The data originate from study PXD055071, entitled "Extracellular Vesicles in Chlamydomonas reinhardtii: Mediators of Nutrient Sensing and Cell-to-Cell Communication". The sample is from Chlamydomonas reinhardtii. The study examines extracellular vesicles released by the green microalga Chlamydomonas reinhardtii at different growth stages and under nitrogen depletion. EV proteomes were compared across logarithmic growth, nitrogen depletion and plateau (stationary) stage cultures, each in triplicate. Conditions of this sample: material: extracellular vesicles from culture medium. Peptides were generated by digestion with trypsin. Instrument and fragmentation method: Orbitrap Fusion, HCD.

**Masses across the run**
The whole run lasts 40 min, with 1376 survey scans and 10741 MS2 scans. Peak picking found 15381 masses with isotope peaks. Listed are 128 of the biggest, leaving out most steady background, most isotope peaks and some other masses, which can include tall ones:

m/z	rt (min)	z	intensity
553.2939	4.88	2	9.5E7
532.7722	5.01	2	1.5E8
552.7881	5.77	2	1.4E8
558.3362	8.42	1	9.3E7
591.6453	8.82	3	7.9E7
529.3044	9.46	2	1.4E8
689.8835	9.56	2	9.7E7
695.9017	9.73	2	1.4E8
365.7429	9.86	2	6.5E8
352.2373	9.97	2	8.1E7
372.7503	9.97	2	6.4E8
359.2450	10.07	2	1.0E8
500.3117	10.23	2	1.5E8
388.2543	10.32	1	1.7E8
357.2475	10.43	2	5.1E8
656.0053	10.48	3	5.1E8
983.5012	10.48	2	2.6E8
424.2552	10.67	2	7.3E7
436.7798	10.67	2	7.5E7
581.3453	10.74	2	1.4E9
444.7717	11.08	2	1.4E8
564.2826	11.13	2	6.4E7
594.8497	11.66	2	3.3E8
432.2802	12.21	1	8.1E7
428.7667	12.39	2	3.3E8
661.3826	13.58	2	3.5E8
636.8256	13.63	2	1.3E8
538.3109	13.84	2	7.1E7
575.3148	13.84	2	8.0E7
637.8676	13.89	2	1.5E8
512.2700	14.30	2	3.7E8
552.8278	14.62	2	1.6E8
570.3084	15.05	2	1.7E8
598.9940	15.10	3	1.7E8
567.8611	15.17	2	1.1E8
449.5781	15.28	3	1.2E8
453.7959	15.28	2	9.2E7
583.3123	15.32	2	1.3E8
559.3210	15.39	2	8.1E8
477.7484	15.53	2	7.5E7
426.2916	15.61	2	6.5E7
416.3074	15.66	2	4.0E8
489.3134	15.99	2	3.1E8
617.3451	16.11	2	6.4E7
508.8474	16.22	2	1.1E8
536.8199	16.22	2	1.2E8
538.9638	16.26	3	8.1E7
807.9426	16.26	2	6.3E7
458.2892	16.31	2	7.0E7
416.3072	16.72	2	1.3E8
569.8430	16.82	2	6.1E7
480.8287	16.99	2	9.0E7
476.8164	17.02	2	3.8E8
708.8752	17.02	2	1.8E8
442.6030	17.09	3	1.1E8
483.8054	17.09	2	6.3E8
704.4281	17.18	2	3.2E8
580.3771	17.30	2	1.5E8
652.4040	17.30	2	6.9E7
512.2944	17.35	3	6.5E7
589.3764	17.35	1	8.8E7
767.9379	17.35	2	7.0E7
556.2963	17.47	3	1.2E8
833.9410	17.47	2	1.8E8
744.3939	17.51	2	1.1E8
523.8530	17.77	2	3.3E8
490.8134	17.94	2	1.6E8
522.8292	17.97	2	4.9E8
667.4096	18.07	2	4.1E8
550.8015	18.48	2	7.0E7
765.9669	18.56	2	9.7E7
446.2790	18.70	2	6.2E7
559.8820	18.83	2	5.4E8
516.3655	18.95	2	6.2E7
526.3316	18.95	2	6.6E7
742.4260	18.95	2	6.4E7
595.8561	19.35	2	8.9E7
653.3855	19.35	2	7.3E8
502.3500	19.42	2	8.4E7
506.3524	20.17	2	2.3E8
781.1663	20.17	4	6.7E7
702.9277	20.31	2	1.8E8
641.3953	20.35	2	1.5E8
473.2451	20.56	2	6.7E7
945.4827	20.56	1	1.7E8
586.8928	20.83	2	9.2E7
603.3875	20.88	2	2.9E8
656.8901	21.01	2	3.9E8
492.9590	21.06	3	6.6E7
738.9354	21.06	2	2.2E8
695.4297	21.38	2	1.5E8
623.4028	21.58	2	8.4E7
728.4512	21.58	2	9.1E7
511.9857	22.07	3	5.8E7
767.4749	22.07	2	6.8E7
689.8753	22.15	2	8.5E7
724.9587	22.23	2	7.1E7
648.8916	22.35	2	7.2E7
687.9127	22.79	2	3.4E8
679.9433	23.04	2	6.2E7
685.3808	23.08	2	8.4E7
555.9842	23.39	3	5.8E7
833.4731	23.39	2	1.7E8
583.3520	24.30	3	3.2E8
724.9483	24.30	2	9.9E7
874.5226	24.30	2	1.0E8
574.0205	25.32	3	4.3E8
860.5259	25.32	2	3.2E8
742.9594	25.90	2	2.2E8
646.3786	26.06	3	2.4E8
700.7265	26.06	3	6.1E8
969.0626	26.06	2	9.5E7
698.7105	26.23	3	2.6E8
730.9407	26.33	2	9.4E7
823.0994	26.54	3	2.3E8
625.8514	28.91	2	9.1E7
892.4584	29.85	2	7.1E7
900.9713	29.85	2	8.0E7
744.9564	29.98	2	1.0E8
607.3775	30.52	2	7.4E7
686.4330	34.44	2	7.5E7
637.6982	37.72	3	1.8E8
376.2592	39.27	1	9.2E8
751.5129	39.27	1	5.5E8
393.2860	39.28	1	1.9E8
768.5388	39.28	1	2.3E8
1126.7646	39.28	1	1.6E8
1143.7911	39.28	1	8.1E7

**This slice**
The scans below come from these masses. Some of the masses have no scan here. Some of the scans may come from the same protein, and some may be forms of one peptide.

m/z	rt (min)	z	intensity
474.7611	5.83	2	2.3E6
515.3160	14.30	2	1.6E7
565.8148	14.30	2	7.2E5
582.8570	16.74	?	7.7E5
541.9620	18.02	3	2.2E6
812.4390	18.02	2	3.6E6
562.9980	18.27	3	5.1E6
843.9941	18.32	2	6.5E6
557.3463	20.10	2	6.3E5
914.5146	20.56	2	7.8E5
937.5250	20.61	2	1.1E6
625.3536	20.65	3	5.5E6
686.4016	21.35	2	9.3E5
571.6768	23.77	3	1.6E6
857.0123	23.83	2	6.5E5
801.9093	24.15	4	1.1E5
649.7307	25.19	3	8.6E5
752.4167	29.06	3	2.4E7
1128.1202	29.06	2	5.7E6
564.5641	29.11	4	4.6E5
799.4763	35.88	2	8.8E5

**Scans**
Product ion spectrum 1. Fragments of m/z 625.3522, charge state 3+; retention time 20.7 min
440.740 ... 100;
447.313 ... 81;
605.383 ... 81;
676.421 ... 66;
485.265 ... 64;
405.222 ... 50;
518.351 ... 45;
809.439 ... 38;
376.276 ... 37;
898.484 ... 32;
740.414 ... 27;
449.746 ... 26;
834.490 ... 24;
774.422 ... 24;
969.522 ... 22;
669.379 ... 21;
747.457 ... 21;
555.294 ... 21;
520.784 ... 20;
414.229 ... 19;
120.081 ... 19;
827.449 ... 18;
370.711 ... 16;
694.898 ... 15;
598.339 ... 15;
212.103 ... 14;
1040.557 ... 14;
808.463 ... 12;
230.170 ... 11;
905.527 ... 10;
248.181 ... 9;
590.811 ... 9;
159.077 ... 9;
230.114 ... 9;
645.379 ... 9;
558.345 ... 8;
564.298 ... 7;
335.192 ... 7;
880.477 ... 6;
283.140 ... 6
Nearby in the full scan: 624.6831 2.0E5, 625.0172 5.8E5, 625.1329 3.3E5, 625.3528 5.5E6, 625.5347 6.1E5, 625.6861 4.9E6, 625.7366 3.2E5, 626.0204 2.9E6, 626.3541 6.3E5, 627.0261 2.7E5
Peptide matches: {"[TMT6plex]-VGPDAASAAASAASAAK[TMT6plex]": "99%"}
Protein: Ion transport domain-containing protein (CHLRE_09g390578v5, A0A2K3DE40)
Annotated peaks: 376.28: y(1), 447.31: y(2), 518.35: y(3), 605.38: y(4), 676.42: y(5), 747.46: y(6), 834.49: y(7), 905.53: y(8), 598.34: b(4), 669.38: b(5), 740.41: b(6), 827.45: b(7), 898.48: b(8), 969.52: b(9), 1040.56: b(10), 809.44: b(7)-H2O, 880.48: b(8)-H2O, 159.08: int AS, 212.10: int AAS-H2O, 230.11: int AAS, 230.17: whole tag

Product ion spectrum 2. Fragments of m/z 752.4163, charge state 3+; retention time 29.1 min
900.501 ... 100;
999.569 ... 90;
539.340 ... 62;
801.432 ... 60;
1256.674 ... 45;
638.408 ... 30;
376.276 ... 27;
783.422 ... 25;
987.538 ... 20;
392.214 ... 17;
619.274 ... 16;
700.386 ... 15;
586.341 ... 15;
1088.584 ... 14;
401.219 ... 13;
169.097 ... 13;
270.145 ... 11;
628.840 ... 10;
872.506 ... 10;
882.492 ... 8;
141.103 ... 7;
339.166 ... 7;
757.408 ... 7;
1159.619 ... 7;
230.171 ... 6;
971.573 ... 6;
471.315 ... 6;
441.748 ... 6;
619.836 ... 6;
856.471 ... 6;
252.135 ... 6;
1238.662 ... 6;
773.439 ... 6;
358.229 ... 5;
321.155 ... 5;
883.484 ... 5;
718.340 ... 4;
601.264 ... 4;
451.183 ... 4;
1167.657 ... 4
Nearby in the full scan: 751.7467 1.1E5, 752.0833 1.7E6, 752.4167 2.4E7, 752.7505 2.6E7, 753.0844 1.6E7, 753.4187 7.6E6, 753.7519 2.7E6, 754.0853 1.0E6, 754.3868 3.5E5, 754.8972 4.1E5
Peptide matches: {"[TMT6plex]-QIDNTVVPATSFDVYK[TMT6plex]": "90%", "[TMT6plex]-QIDNTVVPATFSDVYK[TMT6plex]": "5%"}
Protein: Pherophorin domain-containing protein (CHLRE_02g094450v5, A0A2K3E1H8)
Annotated peaks for the leading candidate: 376.28: y(1), 539.34: y(2), 638.41: y(3), 987.54: y(6), 1088.58: y(7), 1159.62: y(8), 1256.67: y(9), 628.84: y(9)++, 358.23: b(1), 471.32: b(2), 586.34: b(3), 700.39: b(4), 801.43: b(5), 900.50: b(6), 999.57: b(7), 1167.66: b(9), 441.75: y(5)-H2O++, 1238.66: y(9)-H2O, 619.84: y(9)-H2O++, 783.42: b(5)-H2O, 882.49: b(6)-H2O, 773.44: a(5), 872.51: a(6), 971.57: a(7), 141.10: int PA-CO, 169.10: int PA, 252.14: int PAT-H2O, 270.15: int PAT, 451.18: int TSFD, 619.27: int PATSFD, 230.17: whole tag

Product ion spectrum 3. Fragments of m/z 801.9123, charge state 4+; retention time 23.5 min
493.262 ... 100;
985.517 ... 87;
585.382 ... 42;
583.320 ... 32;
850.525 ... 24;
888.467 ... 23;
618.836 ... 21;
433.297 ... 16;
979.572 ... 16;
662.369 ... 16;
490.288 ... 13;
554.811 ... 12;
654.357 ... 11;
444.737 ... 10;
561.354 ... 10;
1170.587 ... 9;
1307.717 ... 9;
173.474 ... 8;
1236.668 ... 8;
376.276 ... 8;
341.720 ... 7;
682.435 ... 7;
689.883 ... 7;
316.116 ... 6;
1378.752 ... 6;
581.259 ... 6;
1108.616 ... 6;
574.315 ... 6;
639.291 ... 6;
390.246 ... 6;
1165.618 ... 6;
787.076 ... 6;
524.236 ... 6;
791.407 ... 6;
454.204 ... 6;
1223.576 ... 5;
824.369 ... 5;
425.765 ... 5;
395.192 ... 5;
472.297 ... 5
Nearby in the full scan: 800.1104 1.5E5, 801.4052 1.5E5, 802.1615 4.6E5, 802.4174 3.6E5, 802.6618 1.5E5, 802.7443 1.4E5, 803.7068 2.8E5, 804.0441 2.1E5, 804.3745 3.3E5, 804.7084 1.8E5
Peptide matches: {"[TMT6plex]-LELPPAEEGAAAGGAGGAGASAGGAPPEGGDGK[TMT6plex]": "99%"}
Protein: Ion transport domain-containing protein (CHLRE_09g390578v5, A0A2K3DE40)
Annotated peaks: 376.28: y(1), 433.30: y(2), 662.37: y(5), 791.41: y(6), 888.47: y(7), 444.74: y(7)++, 985.52: y(8), 493.26: y(8)++, 1170.59: y(11), 472.30: b(2), 585.38: b(3), 682.44: b(4), 850.53: b(6), 979.57: b(7), 1108.62: b(8), 1236.67: b(10), 1307.72: b(11), 1378.75: b(12), 316.12: int EEG, 395.19: int PPAE, 524.24: int PPAEE, 581.26: int PPAEEG

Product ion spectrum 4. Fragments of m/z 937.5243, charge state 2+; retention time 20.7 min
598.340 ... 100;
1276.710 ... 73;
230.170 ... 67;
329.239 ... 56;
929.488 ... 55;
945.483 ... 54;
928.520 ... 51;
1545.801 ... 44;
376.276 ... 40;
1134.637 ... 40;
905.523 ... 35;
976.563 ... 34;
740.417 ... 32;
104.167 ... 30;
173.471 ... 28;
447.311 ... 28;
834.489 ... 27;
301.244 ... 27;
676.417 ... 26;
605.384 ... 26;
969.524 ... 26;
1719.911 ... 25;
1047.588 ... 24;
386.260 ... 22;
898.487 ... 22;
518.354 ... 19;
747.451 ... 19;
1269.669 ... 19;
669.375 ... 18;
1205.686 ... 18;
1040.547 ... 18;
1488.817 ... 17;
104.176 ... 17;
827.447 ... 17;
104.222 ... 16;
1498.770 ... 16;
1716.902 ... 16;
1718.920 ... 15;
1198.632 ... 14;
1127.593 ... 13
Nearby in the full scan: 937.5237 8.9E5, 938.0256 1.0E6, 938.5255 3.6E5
Same neutral mass as scan 1, in a different charge state and at about the same time. The peaks in common include that scan's y(1), y(2), y(3), y(4), y(5), y(6), y(7) and y(8).
Peptide matches: {"[TMT6plex]-VGPDAASAAASAASAAK[TMT6plex]": "99%"}
Protein: Ion transport domain-containing protein (CHLRE_09g390578v5, A0A2K3DE40)
Annotated peaks: 376.28: y(1), 447.31: y(2), 518.35: y(3), 605.38: y(4), 676.42: y(5), 747.45: y(6), 834.49: y(7), 905.52: y(8), 976.56: y(9), 1047.59: y(10), 1134.64: y(11), 1205.69: y(12), 1276.71: y(13), 1545.80: y(16), 329.24: b(1), 386.26: b(2), 598.34: b(4), 669.38: b(5), 740.42: b(6), 827.45: b(7), 898.49: b(8), 969.52: b(9), 1040.55: b(10), 1127.59: b(11), 1198.63: b(12), 1269.67: b(13), 1498.77: b(16), 301.24: a(1), 928.52: parent-H2O++, 230.17: whole tag

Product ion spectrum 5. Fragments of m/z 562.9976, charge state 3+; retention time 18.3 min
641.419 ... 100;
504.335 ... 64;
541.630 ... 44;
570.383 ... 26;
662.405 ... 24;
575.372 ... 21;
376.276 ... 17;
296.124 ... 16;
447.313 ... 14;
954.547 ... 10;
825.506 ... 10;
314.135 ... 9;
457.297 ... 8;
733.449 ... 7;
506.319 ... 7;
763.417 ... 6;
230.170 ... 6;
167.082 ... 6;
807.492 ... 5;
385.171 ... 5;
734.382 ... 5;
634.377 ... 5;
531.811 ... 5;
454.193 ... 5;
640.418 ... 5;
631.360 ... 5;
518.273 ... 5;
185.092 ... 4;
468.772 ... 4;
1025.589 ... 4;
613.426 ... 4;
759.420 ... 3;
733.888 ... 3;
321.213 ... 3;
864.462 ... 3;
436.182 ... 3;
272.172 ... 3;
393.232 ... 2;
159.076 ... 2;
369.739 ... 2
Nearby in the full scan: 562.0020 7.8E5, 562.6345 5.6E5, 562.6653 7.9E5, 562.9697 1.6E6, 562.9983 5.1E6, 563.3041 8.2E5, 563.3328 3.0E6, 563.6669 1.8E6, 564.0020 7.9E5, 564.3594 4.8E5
Peptide matches: {"[TMT6plex]-VGALAPSEASAGAK[TMT6plex]": "99%"}
Protein: Ion transport domain-containing protein (CHLRE_09g390578v5, A0A2K3DE40)
Annotated peaks: 376.28: y(1), 447.31: y(2), 504.34: y(3), 575.37: y(4), 662.41: y(5), 733.45: y(6), 457.30: b(3), 570.38: b(4), 641.42: b(5), 825.51: b(7), 954.55: b(8), 1025.59: b(9), 807.49: b(7)-H2O, 613.43: a(5), 159.08: int AS, 167.08: int PS-H2O, 185.09: int PS, 296.12: int PSE-H2O, 314.14: int PSE, 385.17: int APSE, 230.17: whole tag

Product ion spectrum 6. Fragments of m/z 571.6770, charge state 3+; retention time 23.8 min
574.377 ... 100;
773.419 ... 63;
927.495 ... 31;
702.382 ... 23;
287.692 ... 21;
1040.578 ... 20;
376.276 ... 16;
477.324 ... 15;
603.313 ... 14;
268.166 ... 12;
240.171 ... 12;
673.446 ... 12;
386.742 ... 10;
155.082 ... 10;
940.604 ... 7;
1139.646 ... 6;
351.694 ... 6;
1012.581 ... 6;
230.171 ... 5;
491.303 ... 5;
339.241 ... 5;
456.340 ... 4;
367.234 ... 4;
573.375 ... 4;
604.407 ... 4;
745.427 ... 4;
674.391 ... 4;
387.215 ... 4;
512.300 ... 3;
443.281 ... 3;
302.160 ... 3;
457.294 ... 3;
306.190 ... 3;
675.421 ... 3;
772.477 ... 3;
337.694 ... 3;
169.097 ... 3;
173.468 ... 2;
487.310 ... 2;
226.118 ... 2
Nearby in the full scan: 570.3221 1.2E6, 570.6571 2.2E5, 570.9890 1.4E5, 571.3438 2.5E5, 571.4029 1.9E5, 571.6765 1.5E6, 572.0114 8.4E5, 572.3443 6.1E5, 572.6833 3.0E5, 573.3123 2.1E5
Peptide matches: {"[TMT6plex]-VNC[Carbamidomethyl]VAPGIVPTK[TMT6plex]": "99%"}
Protein: Ketoreductase domain-containing protein (CHLRE_03g191850v5, A8IWD2)
Annotated peaks: 376.28: y(1), 477.32: y(2), 574.38: y(3), 287.69: y(3)++, 673.45: y(4), 940.60: y(7), 443.28: b(2), 603.31: b(3), 702.38: b(4), 773.42: b(5), 927.50: b(7), 1040.58: b(8), 1139.65: b(9), 674.39: a(4), 745.43: a(5), 1012.58: a(8), 155.08: int PG, 169.10: int AP, 226.12: int APG, 268.17: int VAP, 367.23: int PGIV, 230.17: whole tag

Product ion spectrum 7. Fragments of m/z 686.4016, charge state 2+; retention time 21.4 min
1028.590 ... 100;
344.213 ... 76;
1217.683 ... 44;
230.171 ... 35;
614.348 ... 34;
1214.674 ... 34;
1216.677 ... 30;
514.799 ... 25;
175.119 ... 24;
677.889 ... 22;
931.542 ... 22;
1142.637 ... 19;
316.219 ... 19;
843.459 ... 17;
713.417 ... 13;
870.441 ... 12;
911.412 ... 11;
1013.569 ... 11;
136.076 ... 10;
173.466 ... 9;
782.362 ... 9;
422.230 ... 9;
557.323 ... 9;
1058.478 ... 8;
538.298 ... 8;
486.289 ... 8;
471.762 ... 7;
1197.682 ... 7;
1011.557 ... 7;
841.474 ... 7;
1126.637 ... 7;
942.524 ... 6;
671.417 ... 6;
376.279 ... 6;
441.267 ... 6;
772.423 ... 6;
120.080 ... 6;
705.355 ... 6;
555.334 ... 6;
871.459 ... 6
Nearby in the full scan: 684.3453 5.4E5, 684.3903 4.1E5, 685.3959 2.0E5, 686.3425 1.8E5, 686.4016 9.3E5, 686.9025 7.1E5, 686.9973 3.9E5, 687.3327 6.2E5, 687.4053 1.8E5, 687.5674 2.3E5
Peptide matches: {"[TMT6plex]-NPPYAAVALAR": "99%"}
Protein: glutamate--tRNA ligase (CHLRE_11g467547v5, A8JF35)
Annotated peaks: 175.12: y(1), 671.42: y(7), 931.54: y(9), 1028.59: y(10), 514.80: y(10)++, 344.21: b(1), 441.27: b(2), 772.42: b(5), 843.46: b(6), 942.52: b(7), 1013.57: b(8), 1126.64: b(9), 1197.68: b(10), 1011.56: y(10)-NH3, 316.22: a(1), 677.89: parent-NH3++, 136.08: imm(Y), 230.17: whole tag

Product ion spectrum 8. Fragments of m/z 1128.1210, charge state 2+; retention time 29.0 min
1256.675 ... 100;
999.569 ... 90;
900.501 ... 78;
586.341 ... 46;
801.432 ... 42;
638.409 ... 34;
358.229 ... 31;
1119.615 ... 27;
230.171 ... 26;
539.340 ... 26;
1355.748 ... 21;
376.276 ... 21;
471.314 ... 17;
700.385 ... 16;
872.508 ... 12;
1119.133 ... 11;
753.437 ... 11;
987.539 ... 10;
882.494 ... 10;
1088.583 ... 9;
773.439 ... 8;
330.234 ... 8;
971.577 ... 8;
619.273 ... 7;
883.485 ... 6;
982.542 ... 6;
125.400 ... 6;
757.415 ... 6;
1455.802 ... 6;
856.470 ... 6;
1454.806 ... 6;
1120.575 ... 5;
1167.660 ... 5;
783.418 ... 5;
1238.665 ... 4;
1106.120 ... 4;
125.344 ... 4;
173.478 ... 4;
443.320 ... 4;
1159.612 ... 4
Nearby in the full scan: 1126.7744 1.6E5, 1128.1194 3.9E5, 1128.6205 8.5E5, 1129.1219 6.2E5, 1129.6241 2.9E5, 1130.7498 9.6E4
The same neutral mass as scan 2, in a different charge state and at about the same time. Recurring here: that scan's b(9), y(1), y(2), y(3), y(6), y(7), y(8) and y(9).
Peptide matches: {"[TMT6plex]-QIDNTVVPATSFDVYK[TMT6plex]": "99%"}
Protein: Pherophorin domain-containing protein (CHLRE_02g094450v5, A0A2K3E1H8)
Annotated peaks: 376.28: y(1), 539.34: y(2), 638.41: y(3), 753.44: y(4), 987.54: y(6), 1088.58: y(7), 1159.61: y(8), 1256.68: y(9), 1454.81: y(11), 358.23: b(1), 471.31: b(2), 586.34: b(3), 700.39: b(4), 801.43: b(5), 900.50: b(6), 999.57: b(7), 1167.66: b(9), 1355.75: b(11), 1238.67: y(9)-H2O, 783.42: b(5)-H2O, 882.49: b(6)-H2O, 982.54: b(7)-NH3, 330.23: a(1), 443.32: a(2), 773.44: a(5), 872.51: a(6), 971.58: a(7), 1119.62: parent-NH3++, 619.27: int PATSFD, 230.17: whole tag, 1455.80: y(11) iso1

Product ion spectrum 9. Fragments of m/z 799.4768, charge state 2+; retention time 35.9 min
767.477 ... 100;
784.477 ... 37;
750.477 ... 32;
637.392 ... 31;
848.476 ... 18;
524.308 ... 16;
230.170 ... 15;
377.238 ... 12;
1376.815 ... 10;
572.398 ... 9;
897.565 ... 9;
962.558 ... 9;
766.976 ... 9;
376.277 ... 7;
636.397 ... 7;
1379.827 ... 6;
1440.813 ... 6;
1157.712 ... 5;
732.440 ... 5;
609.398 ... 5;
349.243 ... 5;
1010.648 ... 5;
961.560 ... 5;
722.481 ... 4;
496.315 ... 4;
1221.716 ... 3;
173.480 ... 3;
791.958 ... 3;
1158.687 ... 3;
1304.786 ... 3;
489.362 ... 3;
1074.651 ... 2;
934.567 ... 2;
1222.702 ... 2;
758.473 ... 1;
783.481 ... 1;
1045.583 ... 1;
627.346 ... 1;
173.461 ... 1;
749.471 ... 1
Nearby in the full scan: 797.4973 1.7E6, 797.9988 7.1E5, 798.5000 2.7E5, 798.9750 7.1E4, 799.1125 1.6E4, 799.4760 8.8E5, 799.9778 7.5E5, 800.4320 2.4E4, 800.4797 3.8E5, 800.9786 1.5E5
Peptide matches: {"[TMT6plex]-FFIIPDM[Oxidation]LK[TMT6plex]": "99%"}
Protein: Small nuclear ribonucleoprotein Sm D3 (CHLRE_10g455300v5, A8I0E2)
Annotated peaks: 376.28: y(1), 489.36: y(2), 636.40: y(3), 848.48: y(5), 961.56: y(6), 1074.65: y(7), 1221.72: y(8), 377.24: b(1), 524.31: b(2), 637.39: b(3), 750.48: b(4), 962.56: b(6), 572.40: y(3)-CH4SO, 784.48: y(5)-CH4SO, 897.57: y(6)-CH4SO, 1010.65: y(7)-CH4SO, 1157.71: y(8)-CH4SO, 349.24: a(1), 496.32: a(2), 609.40: a(3), 722.48: a(4), 934.57: a(6), 767.48: parent-CH4SO++, 230.17: whole tag

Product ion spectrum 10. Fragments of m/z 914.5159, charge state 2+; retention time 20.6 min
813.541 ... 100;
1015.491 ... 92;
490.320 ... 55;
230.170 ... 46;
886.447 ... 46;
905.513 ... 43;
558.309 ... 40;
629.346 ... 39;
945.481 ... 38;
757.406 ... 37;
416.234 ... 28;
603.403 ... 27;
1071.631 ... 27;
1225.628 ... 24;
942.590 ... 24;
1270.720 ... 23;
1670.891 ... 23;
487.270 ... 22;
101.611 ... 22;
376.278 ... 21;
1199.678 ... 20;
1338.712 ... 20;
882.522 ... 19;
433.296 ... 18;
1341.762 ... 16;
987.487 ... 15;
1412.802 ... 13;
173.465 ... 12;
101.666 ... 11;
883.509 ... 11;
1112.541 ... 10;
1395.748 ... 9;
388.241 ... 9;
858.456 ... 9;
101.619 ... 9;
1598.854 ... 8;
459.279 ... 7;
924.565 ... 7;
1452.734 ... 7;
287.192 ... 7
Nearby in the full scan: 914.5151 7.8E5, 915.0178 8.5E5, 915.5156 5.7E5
Peptide matches: {"[TMT6plex]-GEAAAQEEPLLGGK[TMT6plex]": "99%"}
Protein: Uncharacterized protein (CHLRE_06g260100v5, A0A2K3DML1)
Annotated peaks: 376.28: y(1), 433.30: y(2), 490.32: y(3), 603.40: y(4), 813.54: y(6), 942.59: y(7), 1071.63: y(8), 1199.68: y(9), 1270.72: y(10), 1341.76: y(11), 1412.80: y(12), 287.19: b(1), 416.23: b(2), 487.27: b(3), 558.31: b(4), 629.35: b(5), 757.41: b(6), 886.45: b(7), 1015.49: b(8), 1112.54: b(9), 1225.63: b(10), 1338.71: b(11), 1395.75: b(12), 924.57: y(7)-H2O, 388.24: a(2), 459.28: a(3), 858.46: a(7), 905.51: parent-H2O++, 230.17: whole tag

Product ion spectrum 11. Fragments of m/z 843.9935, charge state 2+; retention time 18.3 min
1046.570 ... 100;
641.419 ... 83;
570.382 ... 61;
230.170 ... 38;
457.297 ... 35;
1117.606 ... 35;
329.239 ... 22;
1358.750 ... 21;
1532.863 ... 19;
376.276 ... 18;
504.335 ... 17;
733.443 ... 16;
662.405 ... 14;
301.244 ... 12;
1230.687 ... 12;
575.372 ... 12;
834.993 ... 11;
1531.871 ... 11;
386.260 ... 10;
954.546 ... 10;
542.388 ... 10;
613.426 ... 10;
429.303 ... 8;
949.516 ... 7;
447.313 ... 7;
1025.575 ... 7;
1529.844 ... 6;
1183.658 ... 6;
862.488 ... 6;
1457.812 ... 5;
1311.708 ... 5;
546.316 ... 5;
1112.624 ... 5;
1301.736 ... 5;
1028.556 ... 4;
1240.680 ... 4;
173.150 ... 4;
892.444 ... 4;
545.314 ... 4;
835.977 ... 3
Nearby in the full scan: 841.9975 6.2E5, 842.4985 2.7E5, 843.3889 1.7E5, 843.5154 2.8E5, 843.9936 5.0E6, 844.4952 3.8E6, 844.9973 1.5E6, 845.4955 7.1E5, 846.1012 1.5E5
The same neutral mass as scan 5, at another charge and at about the same time. The peaks in common include scan 5's b(8), b(9), y(1), y(2), y(3), y(4), y(5) and y(6).
Peptide matches: {"[TMT6plex]-VGALAPSEASAGAK[TMT6plex]": "99%"}
Protein: Ion transport domain-containing protein (CHLRE_09g390578v5, A0A2K3DE40)
Annotated peaks: 376.28: y(1), 447.31: y(2), 504.34: y(3), 575.37: y(4), 662.41: y(5), 733.44: y(6), 862.49: y(7), 949.52: y(8), 1046.57: y(9), 1117.61: y(10), 1230.69: y(11), 1301.74: y(12), 1358.75: y(13), 329.24: b(1), 386.26: b(2), 457.30: b(3), 570.38: b(4), 641.42: b(5), 954.55: b(8), 1025.58: b(9), 1112.62: b(10), 1183.66: b(11), 1240.68: b(12), 1311.71: b(13), 1028.56: y(9)-H2O, 301.24: a(1), 429.30: a(3), 542.39: a(4), 613.43: a(5), 834.99: parent-H2O++, 230.17: whole tag

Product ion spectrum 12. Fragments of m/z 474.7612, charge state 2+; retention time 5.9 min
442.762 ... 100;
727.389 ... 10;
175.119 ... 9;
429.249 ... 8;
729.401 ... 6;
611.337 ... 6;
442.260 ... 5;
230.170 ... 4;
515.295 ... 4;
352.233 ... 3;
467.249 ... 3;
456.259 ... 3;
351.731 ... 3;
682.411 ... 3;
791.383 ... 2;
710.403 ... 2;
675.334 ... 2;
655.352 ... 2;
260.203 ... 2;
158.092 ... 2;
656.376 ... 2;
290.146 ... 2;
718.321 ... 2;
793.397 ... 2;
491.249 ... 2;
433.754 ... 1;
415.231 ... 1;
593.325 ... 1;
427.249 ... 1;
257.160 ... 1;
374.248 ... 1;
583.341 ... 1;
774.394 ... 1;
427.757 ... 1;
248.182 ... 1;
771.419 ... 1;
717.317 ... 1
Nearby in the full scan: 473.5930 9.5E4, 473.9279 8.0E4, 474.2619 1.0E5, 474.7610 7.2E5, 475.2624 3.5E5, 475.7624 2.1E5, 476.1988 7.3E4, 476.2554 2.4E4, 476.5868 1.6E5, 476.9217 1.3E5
Peptide matches: {"[TMT6plex]-GM[Oxidation]GPSVR": "90%"}
Protein: Acetohydroxy-acid reductoisomerase (CHLRE_10g434750v5, A8IAT4)
Annotated peaks: 175.12: y(1), 515.30: y(5), 491.25: b(3), 675.33: b(5), 158.09: y(1)-NH3, 257.16: y(2)-NH3, 427.25: b(3)-CH4SO, 611.34: b(5)-CH4SO, 710.40: b(6)-CH4SO, 442.76: parent-CH4SO++, 230.17: whole tag

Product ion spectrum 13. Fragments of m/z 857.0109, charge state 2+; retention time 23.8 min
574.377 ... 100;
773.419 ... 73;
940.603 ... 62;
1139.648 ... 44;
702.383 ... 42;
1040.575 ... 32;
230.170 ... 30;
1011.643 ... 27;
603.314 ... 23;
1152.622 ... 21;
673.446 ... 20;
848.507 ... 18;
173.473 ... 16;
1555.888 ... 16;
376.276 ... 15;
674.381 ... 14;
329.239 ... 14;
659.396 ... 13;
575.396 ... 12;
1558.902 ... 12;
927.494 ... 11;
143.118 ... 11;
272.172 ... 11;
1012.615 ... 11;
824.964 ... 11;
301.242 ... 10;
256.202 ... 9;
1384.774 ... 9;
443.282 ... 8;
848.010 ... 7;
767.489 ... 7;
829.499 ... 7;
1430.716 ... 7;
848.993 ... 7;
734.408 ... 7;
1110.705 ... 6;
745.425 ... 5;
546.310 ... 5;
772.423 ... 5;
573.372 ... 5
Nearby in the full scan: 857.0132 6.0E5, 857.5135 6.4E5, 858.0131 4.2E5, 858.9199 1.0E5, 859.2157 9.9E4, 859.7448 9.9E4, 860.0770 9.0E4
The same neutral mass as scan 6, at another charge and at about the same time. Recurring here: that scan's b(5), b(7), b(8), b(9), y(1), y(3), y(4) and y(7).
Peptide matches: {"[TMT6plex]-VNC[Carbamidomethyl]VAPGIVPTK[TMT6plex]": "99%"}
Protein: Ketoreductase domain-containing protein (CHLRE_03g191850v5, A8IWD2)
Annotated peaks: 376.28: y(1), 574.38: y(3), 673.45: y(4), 940.60: y(7), 1011.64: y(8), 1110.71: y(9), 1384.77: y(11), 329.24: b(1), 443.28: b(2), 603.31: b(3), 702.38: b(4), 773.42: b(5), 927.49: b(7), 1040.58: b(8), 1139.65: b(9), 301.24: a(1), 745.43: a(5), 848.01: parent-H2O++, 848.51: parent-NH3++, 230.17: whole tag

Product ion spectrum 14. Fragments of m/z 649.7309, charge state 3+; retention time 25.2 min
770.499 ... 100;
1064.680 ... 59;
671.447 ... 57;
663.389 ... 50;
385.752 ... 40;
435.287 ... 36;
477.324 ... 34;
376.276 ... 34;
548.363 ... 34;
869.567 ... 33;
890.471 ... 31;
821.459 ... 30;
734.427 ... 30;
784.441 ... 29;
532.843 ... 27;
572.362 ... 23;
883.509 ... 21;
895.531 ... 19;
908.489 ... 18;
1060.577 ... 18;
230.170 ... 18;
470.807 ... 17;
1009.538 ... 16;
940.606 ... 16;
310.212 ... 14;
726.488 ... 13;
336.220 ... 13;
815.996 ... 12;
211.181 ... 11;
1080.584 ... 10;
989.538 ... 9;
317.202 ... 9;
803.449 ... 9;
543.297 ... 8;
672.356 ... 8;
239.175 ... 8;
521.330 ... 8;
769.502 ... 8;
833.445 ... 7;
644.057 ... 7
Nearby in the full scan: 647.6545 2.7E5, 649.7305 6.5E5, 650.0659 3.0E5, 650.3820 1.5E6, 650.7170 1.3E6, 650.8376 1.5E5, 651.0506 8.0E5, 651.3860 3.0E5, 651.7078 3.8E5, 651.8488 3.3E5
Peptide matches: {"[TMT6plex]-SPEQLVPQLPK[TMT6plex]PR": "90%"}
Protein: Ribosome biogenesis protein BOP1 homolog (CHLREDRAFT_111274, A8ID74)
Annotated peaks: 726.49: y(4), 1064.68: y(7), 532.84: y(7)++, 816.00: y(12)++, 317.20: b(1), 543.30: b(3), 784.44: b(5), 883.51: b(6), 644.06: parent-NH3+++, 230.17: whole tag

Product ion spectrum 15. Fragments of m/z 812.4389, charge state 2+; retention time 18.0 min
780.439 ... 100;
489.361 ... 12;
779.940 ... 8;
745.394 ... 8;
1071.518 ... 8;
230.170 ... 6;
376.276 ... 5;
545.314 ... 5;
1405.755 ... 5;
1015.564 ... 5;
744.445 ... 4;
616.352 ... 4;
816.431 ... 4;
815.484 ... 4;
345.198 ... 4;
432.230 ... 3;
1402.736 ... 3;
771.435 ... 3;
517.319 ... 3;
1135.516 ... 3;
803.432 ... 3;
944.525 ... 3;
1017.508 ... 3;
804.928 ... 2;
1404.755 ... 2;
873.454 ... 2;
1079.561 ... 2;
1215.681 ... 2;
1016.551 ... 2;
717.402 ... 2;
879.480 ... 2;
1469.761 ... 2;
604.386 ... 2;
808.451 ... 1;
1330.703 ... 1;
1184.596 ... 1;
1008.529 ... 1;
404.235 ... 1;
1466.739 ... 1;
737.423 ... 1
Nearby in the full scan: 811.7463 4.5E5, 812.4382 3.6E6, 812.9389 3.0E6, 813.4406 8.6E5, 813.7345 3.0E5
Peptide matches: {"[TMT6plex]-DSIAEAGM[Oxidation]DIK[TMT6plex]": "99%"}
Protein: Acetohydroxy-acid reductoisomerase (CHLRE_10g434750v5, A8IAT4)
Annotated peaks: 376.28: y(1), 489.36: y(2), 604.39: y(3), 808.45: y(5), 879.48: y(6), 1008.53: y(7), 1079.56: y(8), 345.20: b(1), 432.23: b(2), 545.31: b(3), 616.35: b(4), 745.39: b(5), 816.43: b(6), 873.45: b(7), 1135.52: b(9), 744.45: y(5)-CH4SO, 815.48: y(6)-CH4SO, 944.53: y(7)-CH4SO, 1015.56: y(8)-CH4SO, 1215.68: y(10)-CH4SO, 1071.52: b(9)-CH4SO, 1184.60: b(10)-CH4SO, 404.24: a(2), 517.32: a(3), 717.40: a(5), 780.44: parent-CH4SO++, 803.43: parent-H2O++, 230.17: whole tag

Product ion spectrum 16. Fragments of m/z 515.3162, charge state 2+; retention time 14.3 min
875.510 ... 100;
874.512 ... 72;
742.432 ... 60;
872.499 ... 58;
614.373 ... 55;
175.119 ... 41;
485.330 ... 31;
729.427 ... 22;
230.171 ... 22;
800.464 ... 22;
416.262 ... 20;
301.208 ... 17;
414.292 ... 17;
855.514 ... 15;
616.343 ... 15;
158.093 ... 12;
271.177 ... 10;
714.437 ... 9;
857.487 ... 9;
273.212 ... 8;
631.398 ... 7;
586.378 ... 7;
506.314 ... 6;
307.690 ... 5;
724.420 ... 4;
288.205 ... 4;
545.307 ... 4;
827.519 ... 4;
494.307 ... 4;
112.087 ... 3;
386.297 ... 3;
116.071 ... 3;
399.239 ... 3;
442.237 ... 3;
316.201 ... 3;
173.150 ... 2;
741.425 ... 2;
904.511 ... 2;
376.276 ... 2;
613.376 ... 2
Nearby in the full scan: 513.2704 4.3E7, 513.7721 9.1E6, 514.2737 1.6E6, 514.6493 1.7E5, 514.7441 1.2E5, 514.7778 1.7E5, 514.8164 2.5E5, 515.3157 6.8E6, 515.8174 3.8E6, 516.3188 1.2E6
Peptide matches: {"[TMT6plex]-ALAEQLR": "99%"}
Protein: Ion transport domain-containing protein (CHLRE_09g390578v5, A0A2K3DE40)
Annotated peaks: 175.12: y(1), 288.21: y(2), 416.26: y(3), 545.31: y(4), 616.34: y(5), 729.43: y(6), 301.21: b(1), 414.29: b(2), 485.33: b(3), 614.37: b(4), 742.43: b(5), 855.51: b(6), 158.09: y(1)-NH3, 271.18: y(2)-NH3, 399.24: y(3)-NH3, 724.42: b(5)-H2O, 273.21: a(1), 386.30: a(2), 586.38: a(4), 714.44: a(5), 827.52: a(6), 506.31: parent-H2O++, 112.09: imm(R-NH3), 230.17: whole tag

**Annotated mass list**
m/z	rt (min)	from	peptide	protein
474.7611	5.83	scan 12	[TMT6plex]-GM[Oxidation]GPSVR	Acetohydroxy-acid reductoisomerase (A8IAT4)
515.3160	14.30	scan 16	[TMT6plex]-ALAEQLR	Ion transport domain-containing protein (A0A2K3DE40)
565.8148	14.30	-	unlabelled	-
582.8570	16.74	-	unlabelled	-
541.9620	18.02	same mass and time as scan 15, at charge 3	[TMT6plex]-DSIAEAGM[Oxidation]DIK[TMT6plex]	Acetohydroxy-acid reductoisomerase (A8IAT4)
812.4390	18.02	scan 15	[TMT6plex]-DSIAEAGM[Oxidation]DIK[TMT6plex]	Acetohydroxy-acid reductoisomerase (A8IAT4)
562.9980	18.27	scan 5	[TMT6plex]-VGALAPSEASAGAK[TMT6plex]	Ion transport domain-containing protein (A0A2K3DE40)
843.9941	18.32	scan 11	[TMT6plex]-VGALAPSEASAGAK[TMT6plex]	Ion transport domain-containing protein (A0A2K3DE40)
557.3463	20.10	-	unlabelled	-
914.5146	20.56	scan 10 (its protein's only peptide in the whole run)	[TMT6plex]-GEAAAQEEPLLGGK[TMT6plex]	Uncharacterized protein (A0A2K3DML1) (rests on one peptide)
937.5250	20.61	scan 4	[TMT6plex]-VGPDAASAAASAASAAK[TMT6plex]	Ion transport domain-containing protein (A0A2K3DE40)
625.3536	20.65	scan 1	[TMT6plex]-VGPDAASAAASAASAAK[TMT6plex]	Ion transport domain-containing protein (A0A2K3DE40)
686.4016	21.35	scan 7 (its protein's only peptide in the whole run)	[TMT6plex]-NPPYAAVALAR	glutamate--tRNA ligase (A8JF35) (rests on one peptide)
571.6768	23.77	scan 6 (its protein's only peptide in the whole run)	[TMT6plex]-VNC[Carbamidomethyl]VAPGIVPTK[TMT6plex]	Ketoreductase domain-containing protein (A8IWD2) (rests on one peptide)
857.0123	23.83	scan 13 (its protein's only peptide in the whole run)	[TMT6plex]-VNC[Carbamidomethyl]VAPGIVPTK[TMT6plex]	Ketoreductase domain-containing protein (A8IWD2) (rests on one peptide)
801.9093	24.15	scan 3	[TMT6plex]-LELPPAEEGAAAGGAGGAGASAGGAPPEGGDGK[TMT6plex]	Ion transport domain-containing protein (A0A2K3DE40)
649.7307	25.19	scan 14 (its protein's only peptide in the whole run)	[TMT6plex]-SPEQLVPQLPK[TMT6plex]PR	CHLREDRAFT_111274 (rests on one peptide)
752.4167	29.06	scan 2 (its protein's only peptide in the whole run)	[TMT6plex]-QIDNTVVPATSFDVYK[TMT6plex]	Pherophorin domain-containing protein (A0A2K3E1H8) (rests on one peptide)
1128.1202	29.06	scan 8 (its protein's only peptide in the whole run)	[TMT6plex]-QIDNTVVPATSFDVYK[TMT6plex]	Pherophorin domain-containing protein (A0A2K3E1H8) (rests on one peptide)
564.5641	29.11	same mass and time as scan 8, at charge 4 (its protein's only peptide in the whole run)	[TMT6plex]-QIDNTVVPATSFDVYK[TMT6plex]	Pherophorin domain-containing protein (A0A2K3E1H8) (rests on one peptide)
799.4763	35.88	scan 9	[TMT6plex]-FFIIPDM[Oxidation]LK[TMT6plex]	Small nuclear ribonucleoprotein Sm D3 (A8I0E2)

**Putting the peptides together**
- Scans 1, 3, 4, 5, 11 and 16: 4 peptides of Ion transport domain-containing protein (CHLRE_09g390578v5, A0A2K3DE40). These scans cover residues 392-398, 411-443, 964-980 and 1162-1175 of its 1404 residues.
- Scans 12 and 15: 2 peptides of Acetohydroxy-acid reductoisomerase (CHLRE_10g434750v5, A8IAT4). These scans cover residues 102-112 and 209-215 of its 555 residues.